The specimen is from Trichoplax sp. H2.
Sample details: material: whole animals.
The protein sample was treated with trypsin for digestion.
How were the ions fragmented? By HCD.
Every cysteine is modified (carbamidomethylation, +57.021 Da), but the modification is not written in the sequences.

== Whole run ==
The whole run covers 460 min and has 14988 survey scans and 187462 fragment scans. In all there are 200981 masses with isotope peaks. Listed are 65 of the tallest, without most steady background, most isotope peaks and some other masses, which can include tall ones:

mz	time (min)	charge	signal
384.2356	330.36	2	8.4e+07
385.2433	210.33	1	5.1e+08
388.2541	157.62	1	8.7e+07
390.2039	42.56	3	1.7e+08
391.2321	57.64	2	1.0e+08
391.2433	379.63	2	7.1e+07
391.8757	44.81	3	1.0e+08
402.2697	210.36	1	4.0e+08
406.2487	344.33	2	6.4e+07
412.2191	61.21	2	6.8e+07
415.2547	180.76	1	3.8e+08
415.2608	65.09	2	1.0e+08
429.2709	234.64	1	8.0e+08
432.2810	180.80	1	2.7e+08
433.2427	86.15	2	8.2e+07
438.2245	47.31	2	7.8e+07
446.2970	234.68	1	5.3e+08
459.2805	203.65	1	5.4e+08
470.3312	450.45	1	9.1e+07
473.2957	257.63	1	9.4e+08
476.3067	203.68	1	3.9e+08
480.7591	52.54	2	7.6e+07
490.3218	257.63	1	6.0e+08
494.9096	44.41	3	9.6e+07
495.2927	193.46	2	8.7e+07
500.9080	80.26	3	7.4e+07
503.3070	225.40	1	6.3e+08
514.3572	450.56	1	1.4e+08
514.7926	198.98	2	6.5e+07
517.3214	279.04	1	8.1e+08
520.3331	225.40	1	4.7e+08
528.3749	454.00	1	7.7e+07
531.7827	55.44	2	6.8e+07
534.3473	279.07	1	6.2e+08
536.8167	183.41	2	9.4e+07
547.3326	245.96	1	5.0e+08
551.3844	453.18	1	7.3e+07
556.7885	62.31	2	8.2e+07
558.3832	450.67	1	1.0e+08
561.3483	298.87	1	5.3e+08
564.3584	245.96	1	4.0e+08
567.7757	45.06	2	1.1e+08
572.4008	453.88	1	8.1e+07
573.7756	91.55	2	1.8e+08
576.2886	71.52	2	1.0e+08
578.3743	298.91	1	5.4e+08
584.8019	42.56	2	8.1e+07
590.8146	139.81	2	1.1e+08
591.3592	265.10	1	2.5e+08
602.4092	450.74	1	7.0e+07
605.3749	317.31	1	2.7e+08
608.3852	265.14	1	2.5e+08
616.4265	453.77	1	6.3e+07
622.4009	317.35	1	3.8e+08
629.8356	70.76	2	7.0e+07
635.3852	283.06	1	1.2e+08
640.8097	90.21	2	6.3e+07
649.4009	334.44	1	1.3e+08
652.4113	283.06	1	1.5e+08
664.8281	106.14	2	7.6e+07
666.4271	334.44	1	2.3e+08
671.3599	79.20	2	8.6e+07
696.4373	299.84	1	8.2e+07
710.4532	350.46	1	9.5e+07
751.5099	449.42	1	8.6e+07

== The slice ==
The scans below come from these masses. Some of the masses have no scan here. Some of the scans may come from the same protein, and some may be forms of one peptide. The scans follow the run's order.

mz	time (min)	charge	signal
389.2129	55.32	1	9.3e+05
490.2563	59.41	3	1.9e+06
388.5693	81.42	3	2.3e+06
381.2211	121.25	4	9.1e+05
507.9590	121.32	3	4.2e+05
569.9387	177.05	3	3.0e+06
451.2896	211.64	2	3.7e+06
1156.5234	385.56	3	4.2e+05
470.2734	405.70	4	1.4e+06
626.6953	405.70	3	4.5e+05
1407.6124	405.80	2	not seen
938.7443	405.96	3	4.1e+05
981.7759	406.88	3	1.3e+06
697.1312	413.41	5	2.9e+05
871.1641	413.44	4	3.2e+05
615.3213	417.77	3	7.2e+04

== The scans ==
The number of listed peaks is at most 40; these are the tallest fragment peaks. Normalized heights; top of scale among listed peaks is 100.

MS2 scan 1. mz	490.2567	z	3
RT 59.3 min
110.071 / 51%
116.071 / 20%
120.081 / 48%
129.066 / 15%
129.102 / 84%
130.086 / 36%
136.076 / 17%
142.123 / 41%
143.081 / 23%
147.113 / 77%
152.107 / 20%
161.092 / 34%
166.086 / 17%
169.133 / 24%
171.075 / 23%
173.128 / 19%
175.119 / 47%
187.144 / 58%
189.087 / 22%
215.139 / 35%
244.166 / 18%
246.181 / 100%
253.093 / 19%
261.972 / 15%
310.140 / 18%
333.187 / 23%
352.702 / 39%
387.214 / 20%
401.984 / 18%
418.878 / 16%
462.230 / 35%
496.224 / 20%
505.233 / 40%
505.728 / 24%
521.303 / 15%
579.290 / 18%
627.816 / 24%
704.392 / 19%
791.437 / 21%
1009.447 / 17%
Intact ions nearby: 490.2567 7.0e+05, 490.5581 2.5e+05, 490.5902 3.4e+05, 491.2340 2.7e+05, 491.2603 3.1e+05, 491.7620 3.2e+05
Peak annotations: 246.181 y2, 129.102 y1-H2O, 147.113 y1, 187.144 a2, 110.071 imm H, 130.086 y1-NH3, 215.139 b2, 627.816 y12²⁺, 310.140 internal PPD, 579.290 y11²⁺, 418.878 y12³⁺
Peptide matches: {"LTPPDHHGGPVDVK": 0.80}
Source protein: non-specific serine/threonine protein kinase (TRIADDRAFT_51134, B3SCA2, Trichoplax adhaerens), if the peptide is right

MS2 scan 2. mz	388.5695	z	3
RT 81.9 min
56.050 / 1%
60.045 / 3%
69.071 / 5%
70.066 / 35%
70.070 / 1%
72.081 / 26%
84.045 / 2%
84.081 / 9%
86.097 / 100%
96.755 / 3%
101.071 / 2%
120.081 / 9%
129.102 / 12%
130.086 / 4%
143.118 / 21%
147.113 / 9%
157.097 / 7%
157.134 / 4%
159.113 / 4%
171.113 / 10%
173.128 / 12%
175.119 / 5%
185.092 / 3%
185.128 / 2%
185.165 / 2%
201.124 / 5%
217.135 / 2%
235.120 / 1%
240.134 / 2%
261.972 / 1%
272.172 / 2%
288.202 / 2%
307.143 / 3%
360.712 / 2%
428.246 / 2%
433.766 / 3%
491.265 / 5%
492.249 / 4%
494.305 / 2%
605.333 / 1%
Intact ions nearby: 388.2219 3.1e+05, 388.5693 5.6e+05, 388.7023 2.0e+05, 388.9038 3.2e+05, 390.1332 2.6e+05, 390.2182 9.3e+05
Peak annotations: 86.097 imm L/I, 70.066 imm P, 129.102 y1-H2O, 173.128 a2, 84.081 imm K-NH3, 147.113 y1, 120.081 imm F, 157.097 internal SP-CO, 201.124 b2, 130.086 y1-NH3, 185.092 internal SP, 433.766 y7²⁺, 60.045 imm S, 494.305 y4, 235.120 internal PH
Peptide matches: {"ISPPFKPHIK": 0.35}
Source protein: non-specific serine/threonine protein kinase (TRIADDRAFT_51134, B3SCA2, Trichoplax adhaerens), if the peptide is right

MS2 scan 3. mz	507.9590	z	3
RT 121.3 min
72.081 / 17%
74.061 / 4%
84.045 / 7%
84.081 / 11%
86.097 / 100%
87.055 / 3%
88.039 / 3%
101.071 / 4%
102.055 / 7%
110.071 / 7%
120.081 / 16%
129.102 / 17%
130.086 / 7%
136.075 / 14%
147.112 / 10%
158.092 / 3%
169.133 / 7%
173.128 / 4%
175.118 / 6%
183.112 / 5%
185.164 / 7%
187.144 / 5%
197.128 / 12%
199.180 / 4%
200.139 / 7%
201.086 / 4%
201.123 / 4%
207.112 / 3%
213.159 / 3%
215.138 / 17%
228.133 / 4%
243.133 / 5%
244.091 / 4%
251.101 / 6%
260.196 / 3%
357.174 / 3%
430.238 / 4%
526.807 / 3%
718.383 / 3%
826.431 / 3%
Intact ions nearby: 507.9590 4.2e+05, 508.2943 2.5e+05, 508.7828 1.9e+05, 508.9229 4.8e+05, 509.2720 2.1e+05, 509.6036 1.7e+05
Peak annotations: 86.097 imm L/I, 215.138 a2, 129.102 y1-H2O, 84.081 imm K-NH3, 147.112 y1, 200.139 internal NL-CO, 110.071 imm H, 84.045 imm E-H2O, 102.055 imm E, 130.086 y1-NH3, 243.133 b2, 74.061 y1²⁺, 244.091 internal EN, 228.133 internal NL, 88.039 imm D, 826.431 y7, 357.174 b3, 87.055 imm N, 526.807 y9²⁺, 260.196 y2
Peptide matches: {"LENLLLDKEGHIK": 0.99}
Source protein: non-specific serine/threonine protein kinase (TRIADDRAFT_51134, B3SCA2, Trichoplax adhaerens)

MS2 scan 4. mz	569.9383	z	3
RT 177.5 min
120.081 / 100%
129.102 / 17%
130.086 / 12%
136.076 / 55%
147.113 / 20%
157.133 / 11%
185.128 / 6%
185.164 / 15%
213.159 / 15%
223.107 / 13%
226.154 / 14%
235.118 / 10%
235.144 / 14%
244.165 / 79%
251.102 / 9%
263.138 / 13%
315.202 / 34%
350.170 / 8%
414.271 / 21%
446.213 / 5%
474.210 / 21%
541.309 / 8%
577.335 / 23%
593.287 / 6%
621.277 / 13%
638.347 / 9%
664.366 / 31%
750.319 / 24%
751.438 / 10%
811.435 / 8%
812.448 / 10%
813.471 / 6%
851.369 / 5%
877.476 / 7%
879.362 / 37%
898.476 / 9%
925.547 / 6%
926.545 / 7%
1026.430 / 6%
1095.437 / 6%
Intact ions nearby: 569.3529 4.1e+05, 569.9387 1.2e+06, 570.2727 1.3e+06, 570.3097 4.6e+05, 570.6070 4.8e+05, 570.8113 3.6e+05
Peak annotations: 120.081 imm F, 244.165 y2, 136.076 imm Y, 879.362 b8-H2O, 315.202 y3, 664.366 y6, 750.319 b7-H2O, 577.335 y5, 414.271 y4, 474.210 b5-H2O, 147.113 y1, 129.102 y1-H2O, 226.154 y2-H2O, 235.144 internal YV-CO, 263.138 internal YV, 223.107 internal SY-CO, 621.277 b6-H2O, 130.086 y1-NH3, 235.118 internal PH, 251.102 internal SY, 350.170 internal SYV, 811.435 y7, 1026.430 b9-H2O
Peptide matches: {"EGAPHFEEFSYVAPK": 0.99}
Source protein: non-specific serine/threonine protein kinase (TRIADDRAFT_51134, B3SCA2, Trichoplax adhaerens)

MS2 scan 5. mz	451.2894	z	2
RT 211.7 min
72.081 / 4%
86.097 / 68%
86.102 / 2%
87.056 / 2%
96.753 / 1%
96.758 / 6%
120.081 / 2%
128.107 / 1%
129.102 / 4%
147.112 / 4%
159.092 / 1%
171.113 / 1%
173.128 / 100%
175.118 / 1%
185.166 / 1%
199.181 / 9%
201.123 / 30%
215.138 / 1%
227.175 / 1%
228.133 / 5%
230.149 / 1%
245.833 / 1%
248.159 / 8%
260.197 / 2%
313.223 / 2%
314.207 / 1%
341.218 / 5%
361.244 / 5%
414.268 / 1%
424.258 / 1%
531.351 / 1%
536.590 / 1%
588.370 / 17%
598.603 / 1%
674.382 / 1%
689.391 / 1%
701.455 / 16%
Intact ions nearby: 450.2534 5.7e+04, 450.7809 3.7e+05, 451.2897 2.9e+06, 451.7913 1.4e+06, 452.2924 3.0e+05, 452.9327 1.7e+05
Peak annotations: 173.128 a2, 86.097 imm L/I, 201.123 b2, 588.370 y6, 701.455 y7, 199.181 internal LL-CO, 248.159 y2, 361.244 y3, 341.218 internal LLGG, 228.133 internal LGG, 147.112 y1, 129.102 y1-H2O, 230.149 y2-H2O, 531.351 y5, 314.207 b3, 171.113 internal LG, 215.138 internal LT, 227.175 internal LL
Peptide matches: {"SLLGGLLTK": 0.99}
Source protein: non-specific serine/threonine protein kinase (TRIADDRAFT_51134, B3SCA2, Trichoplax adhaerens)

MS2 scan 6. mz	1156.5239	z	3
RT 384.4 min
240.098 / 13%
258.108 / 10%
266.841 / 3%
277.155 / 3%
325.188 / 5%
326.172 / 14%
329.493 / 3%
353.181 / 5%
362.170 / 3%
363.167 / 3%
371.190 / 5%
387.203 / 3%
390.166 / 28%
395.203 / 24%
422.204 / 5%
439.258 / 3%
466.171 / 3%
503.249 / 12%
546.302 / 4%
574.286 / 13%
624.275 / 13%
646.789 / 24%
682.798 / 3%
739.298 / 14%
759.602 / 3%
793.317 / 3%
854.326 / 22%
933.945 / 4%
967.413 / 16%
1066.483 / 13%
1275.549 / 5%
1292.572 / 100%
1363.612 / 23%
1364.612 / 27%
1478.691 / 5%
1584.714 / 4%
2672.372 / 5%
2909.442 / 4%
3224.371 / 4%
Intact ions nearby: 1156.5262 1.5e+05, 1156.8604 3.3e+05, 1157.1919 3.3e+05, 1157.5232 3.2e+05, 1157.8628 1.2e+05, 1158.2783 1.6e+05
Peak annotations: 1292.572 y11, 390.166 internal PEY, 1364.612 y12 iso1, 395.203 y3, 646.789 y11²⁺, 1363.612 y12, 854.326 y7, 967.413 y8, 326.172 internal PEV, 739.298 y6, 240.098 b2-H2O, 574.286 internal PEYLA, 624.275 y5, 1066.483 y9, 503.249 internal PEYL, 258.108 b2, 371.190 b3, 1275.549 y11-NH3, 353.181 b3-H2O, 1584.714 b15-H2O, 439.258 internal PEVL, 363.167 internal SFGA, 466.171 internal TFCG, 277.155 internal YL
Peptide matches: {"EQISFGATTTTFCGTPEYLAPEVLDDNDYGR": 0.90}
Source protein: non-specific serine/threonine protein kinase (TRIADDRAFT_51134, B3SCA2, Trichoplax adhaerens)

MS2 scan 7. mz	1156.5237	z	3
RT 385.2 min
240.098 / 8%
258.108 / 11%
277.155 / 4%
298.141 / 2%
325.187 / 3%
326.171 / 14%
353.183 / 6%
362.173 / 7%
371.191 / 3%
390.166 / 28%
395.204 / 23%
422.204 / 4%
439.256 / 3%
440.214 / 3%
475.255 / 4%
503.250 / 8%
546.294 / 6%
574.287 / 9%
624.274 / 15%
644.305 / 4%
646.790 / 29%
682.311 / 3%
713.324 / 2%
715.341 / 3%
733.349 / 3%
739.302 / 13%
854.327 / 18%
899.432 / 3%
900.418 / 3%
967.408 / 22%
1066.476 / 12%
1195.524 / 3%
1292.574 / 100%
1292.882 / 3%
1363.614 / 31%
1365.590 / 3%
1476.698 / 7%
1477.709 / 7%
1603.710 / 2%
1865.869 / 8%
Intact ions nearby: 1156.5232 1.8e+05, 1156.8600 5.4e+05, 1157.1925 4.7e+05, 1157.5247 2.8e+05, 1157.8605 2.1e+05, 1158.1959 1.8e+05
Same precursor as scan 6. Shared peaks include that scan's y5, y6, y7, y8, y9, y11, y11²⁺ and y12.
Peak annotations: 1292.574 y11, 1363.614 y12, 646.790 y11²⁺, 390.166 internal PEY, 395.204 y3, 967.408 y8, 854.327 y7, 624.274 y5, 326.171 internal PEV, 739.302 y6, 1066.476 y9, 258.108 b2, 574.287 internal PEYLA, 1865.869 y16, 503.250 internal PEYL, 240.098 b2-H2O, 1477.709 y13 iso1, 1476.698 y13, 353.183 b3-H2O, 277.155 internal YL, 644.305 b6-H2O, 440.214 b4-H2O, 733.349 b7, 715.341 b7-H2O, 439.256 internal PEVL, 1195.524 y10, 682.311 y12²⁺, 371.191 b3, 298.141 internal APE
Peptide matches: {"EQISFGATTTTFCGTPEYLAPEVLDDNDYGR": 0.90}
Source protein: non-specific serine/threonine protein kinase (TRIADDRAFT_51134, B3SCA2, Trichoplax adhaerens)

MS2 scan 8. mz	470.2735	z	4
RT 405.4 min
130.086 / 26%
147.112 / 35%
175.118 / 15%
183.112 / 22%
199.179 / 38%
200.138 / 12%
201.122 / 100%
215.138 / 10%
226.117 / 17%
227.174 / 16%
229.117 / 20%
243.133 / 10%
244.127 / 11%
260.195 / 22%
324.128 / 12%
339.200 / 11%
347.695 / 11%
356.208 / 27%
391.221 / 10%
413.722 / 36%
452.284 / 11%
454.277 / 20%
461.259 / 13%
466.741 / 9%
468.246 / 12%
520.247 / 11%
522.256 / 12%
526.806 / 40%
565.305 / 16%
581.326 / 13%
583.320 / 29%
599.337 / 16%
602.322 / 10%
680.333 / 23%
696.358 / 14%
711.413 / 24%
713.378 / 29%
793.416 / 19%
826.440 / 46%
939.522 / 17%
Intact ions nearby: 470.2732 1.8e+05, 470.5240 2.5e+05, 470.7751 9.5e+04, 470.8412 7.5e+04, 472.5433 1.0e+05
Relative to scan 3, this peptide measures about 356.21 Da heavier. Shared peaks include scan 3's y1, y2, y7 and y9²⁺. Shifted by that mass: scan 3's b2 to 599.337 (b5 here), b3 to 713.378 (b6 here).
Peak annotations: 201.122 a2, 826.440 y7, 526.806 y9²⁺, 199.179 internal LL-CO, 413.722 y7²⁺, 147.112 y1, 713.378 b6, 583.320 y5, 356.208 y6²⁺, 130.086 y1-NH3, 711.413 y6, 260.195 y2, 454.277 y4, 229.117 b2, 939.522 y8, 599.337 b5, 227.174 internal LL, 565.305 y5-H2O, 696.358 b6-NH3, 461.259 y8-H2O²⁺, 581.326 b5-H2O, 324.128 internal EGH, 452.284 b4-H2O, 244.127 internal DK, 347.695 y6-NH3²⁺, 339.200 b3-H2O, 243.133 internal LE, 215.138 internal LE-CO
Peptide matches: {"DLKLENLLLDKEGHIK": 0.99}
Source protein: non-specific serine/threonine protein kinase (TRIADDRAFT_51134, B3SCA2, Trichoplax adhaerens)

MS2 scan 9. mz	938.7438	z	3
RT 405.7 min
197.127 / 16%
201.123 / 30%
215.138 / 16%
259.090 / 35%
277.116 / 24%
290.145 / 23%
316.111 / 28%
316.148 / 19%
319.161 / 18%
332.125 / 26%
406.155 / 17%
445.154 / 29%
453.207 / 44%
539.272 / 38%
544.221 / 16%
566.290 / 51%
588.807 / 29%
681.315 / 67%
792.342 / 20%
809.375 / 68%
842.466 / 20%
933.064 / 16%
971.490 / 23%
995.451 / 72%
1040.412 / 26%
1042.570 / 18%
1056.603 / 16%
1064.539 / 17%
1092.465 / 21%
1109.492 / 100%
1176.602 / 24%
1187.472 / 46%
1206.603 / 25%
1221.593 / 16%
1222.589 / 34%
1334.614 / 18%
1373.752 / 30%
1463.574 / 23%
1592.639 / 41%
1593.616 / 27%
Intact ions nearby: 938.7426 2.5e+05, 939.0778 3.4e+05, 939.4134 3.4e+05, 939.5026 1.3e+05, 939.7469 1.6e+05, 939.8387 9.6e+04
Peak annotations: 1109.492 y8, 995.451 y7, 809.375 y6, 681.315 y5, 566.290 y4, 1187.472 b10, 453.207 y3, 1592.639 b13, 259.090 internal EE, 1222.589 y9, 201.123 internal VT, 445.154 b4, 316.111 b3, 1040.412 b9, 277.116 internal EF, 290.145 y2, 1463.574 b12, 1092.465 y8-NH3, 792.342 y6-NH3, 406.155 internal FEE, 933.064 p-NH3³⁺, 544.221 b5
Peptide matches: {"DAEEVTEHEFFEEINWQDLYDR": 0.99}
Source protein: non-specific serine/threonine protein kinase (TRIADDRAFT_51134, B3SCA2, Trichoplax adhaerens)

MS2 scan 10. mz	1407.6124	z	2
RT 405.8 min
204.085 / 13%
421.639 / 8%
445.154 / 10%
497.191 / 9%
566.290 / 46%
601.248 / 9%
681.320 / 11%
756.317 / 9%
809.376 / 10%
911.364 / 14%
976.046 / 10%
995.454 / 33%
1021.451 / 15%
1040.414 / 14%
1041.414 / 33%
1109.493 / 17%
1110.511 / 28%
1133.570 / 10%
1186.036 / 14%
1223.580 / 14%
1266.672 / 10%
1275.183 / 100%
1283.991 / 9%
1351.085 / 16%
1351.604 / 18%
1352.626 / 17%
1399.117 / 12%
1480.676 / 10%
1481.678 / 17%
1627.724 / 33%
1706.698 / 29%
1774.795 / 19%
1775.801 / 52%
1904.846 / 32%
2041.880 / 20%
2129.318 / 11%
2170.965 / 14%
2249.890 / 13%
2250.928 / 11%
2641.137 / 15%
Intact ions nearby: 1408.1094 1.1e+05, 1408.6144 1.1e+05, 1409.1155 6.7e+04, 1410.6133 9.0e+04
Same neutral mass as scan 9, at another charge and at about the same time. The peaks in common include scan 9's b4, b9, y4, y5, y6, y7 and y8.
Peak annotations: 566.290 y4, 995.454 y7, 1627.724 y12, 1774.795 y13, 1351.604 y10, 1481.678 y11 iso1, 1109.493 y8, 911.364 b8, 1040.414 b9, 681.320 y5, 1480.676 y11, 445.154 b4, 809.376 y6
Peptide matches: {"DAEEVTEHEFFEEINWQDLYDR": 0.99}
Source protein: non-specific serine/threonine protein kinase (TRIADDRAFT_51134, B3SCA2, Trichoplax adhaerens)

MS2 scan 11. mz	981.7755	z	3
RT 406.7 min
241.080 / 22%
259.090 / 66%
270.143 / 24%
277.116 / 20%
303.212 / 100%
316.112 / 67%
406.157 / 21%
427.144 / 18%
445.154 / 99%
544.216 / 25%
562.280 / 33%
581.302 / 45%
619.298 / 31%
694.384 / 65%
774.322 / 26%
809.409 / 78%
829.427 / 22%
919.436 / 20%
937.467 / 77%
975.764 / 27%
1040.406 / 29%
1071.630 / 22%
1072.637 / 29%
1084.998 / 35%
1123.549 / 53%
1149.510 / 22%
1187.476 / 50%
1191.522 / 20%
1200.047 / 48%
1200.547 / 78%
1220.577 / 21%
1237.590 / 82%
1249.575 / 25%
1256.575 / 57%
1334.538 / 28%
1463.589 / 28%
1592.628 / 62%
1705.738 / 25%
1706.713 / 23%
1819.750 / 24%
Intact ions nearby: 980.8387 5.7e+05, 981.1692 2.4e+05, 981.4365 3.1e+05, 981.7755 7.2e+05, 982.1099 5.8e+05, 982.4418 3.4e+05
Peak annotations: 303.212 y2, 445.154 b4, 1237.590 y9, 809.409 y6, 1200.547 y18²⁺ iso1, 937.467 y7, 316.112 b3, 259.090 internal EE, 694.384 y5, 1592.628 b13, 1123.549 y8, 1187.476 b10, 1200.047 y18²⁺, 581.302 y4, 1084.998 y16²⁺, 562.280 y8²⁺, 619.298 y9²⁺, 1040.406 b9, 1463.589 b12, 1334.538 b11, 975.764 p-NH3³⁺, 544.216 b5, 1249.575 y19²⁺, 1819.750 b15, 1149.510 y17²⁺, 241.080 internal EE-H2O, 406.157 internal FEE, 1191.522 y18-NH3²⁺, 277.116 internal EF, 427.144 b4-H2O
Peptide matches: {"DAEEVTEHEFFEEINWQDLYDRK picked at isotope +1": 0.99}
Source protein: non-specific serine/threonine protein kinase (TRIADDRAFT_51134, B3SCA2, Trichoplax adhaerens)

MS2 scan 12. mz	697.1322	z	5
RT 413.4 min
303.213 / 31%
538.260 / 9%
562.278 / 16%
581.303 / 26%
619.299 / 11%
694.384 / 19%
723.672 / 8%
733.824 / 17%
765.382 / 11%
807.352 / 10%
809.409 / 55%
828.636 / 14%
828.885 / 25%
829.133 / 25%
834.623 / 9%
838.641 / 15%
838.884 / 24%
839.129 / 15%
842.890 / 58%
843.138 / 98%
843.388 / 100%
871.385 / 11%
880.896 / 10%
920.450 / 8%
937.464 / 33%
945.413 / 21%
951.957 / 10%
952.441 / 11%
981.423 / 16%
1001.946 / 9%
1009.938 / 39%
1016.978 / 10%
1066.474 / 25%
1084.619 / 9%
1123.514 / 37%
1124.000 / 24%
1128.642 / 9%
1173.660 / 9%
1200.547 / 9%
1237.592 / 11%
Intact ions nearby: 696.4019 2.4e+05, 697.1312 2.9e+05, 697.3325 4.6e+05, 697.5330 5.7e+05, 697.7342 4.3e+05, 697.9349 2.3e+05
Peak annotations: 809.409 y6, 1123.514 y28³⁺, 937.464 y7, 303.213 y2, 581.303 y4, 1066.474 b19²⁺, 694.384 y5, 562.278 y8²⁺, 981.423 y23³⁺, 619.299 y9²⁺, 1237.592 y9, 951.957 y14²⁺, 1001.946 b18²⁺, 723.672 y16³⁺, 920.450 y7-NH3
Peptide matches: {"LGGGVRDAEEVTEHEFFEEINWQDLYDRK": 0.90}
Source protein: non-specific serine/threonine protein kinase (TRIADDRAFT_51134, B3SCA2, Trichoplax adhaerens)

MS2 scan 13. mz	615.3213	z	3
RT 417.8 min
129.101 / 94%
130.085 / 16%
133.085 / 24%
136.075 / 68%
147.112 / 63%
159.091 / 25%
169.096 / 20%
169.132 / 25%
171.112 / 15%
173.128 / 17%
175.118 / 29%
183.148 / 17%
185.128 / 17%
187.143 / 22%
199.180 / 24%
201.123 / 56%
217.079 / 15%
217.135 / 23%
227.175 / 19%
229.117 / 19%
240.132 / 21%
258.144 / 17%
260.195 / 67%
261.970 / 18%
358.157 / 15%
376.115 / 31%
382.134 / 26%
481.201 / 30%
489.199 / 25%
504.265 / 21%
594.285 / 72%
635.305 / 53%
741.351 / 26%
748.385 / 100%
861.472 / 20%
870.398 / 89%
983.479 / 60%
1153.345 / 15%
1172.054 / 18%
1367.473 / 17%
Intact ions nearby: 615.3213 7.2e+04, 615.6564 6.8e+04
Peak annotations: 748.385 y6, 129.101 y1-H2O, 870.398 b7, 594.285 b5, 260.195 y2, 147.112 y1, 983.479 b8, 201.123 internal EV-CO, 635.305 y5, 376.115 internal MED, 481.201 b4, 382.134 b3, 741.351 b6, 489.199 internal LMED, 199.180 internal LI-CO, 504.265 y4, 861.472 y7, 229.117 internal EV, 227.175 internal LI, 130.085 y1-NH3, 358.157 internal EDI
Peptide matches: {"DHEVLFELILMEDIK": 0.99}
Source protein: non-specific serine/threonine protein kinase (TRIADDRAFT_51134, B3SCA2, Trichoplax adhaerens)

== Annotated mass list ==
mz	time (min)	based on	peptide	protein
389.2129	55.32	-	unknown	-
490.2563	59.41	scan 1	LTPPDHHGGPVDVK (uncertain)	non-specific serine/threonine protein kinase (B3SCA2), if the peptide is right
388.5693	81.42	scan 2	ISPPFKPHIK (only a guess)	non-specific serine/threonine protein kinase (B3SCA2), if the peptide is right
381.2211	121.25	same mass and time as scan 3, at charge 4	LENLLLDKEGHIK	non-specific serine/threonine protein kinase (B3SCA2)
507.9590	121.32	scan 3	LENLLLDKEGHIK	non-specific serine/threonine protein kinase (B3SCA2)
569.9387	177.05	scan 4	EGAPHFEEFSYVAPK	non-specific serine/threonine protein kinase (B3SCA2)
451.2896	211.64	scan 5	SLLGGLLTK	non-specific serine/threonine protein kinase (B3SCA2)
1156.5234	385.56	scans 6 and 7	EQISFGATTTTFCGTPEYLAPEVLDDNDYGR	non-specific serine/threonine protein kinase (B3SCA2)
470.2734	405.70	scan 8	DLKLENLLLDKEGHIK	non-specific serine/threonine protein kinase (B3SCA2)
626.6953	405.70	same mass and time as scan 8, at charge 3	DLKLENLLLDKEGHIK	non-specific serine/threonine protein kinase (B3SCA2)
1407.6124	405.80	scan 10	DAEEVTEHEFFEEINWQDLYDR	non-specific serine/threonine protein kinase (B3SCA2)
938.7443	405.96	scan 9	DAEEVTEHEFFEEINWQDLYDR	non-specific serine/threonine protein kinase (B3SCA2)
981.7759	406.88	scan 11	DAEEVTEHEFFEEINWQDLYDRK picked at isotope +1	non-specific serine/threonine protein kinase (B3SCA2)
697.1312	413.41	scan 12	LGGGVRDAEEVTEHEFFEEINWQDLYDRK	non-specific serine/threonine protein kinase (B3SCA2)
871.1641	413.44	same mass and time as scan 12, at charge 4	LGGGVRDAEEVTEHEFFEEINWQDLYDRK	non-specific serine/threonine protein kinase (B3SCA2)
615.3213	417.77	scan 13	DHEVLFELILMEDIK	non-specific serine/threonine protein kinase (B3SCA2)

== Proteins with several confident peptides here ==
- Scans 3, 4, 5, 6, 7, 8, 9, 10, 11, 12 and 13: 9 peptides of non-specific serine/threonine protein kinase (TRIADDRAFT_51134, B3SCA2, Trichoplax adhaerens). These scans cover residues 280-295, 304-334, 359-373, 384-392, 398-426 and 469-483 of its 489 residues. Scans 1 and 2 may belong here too.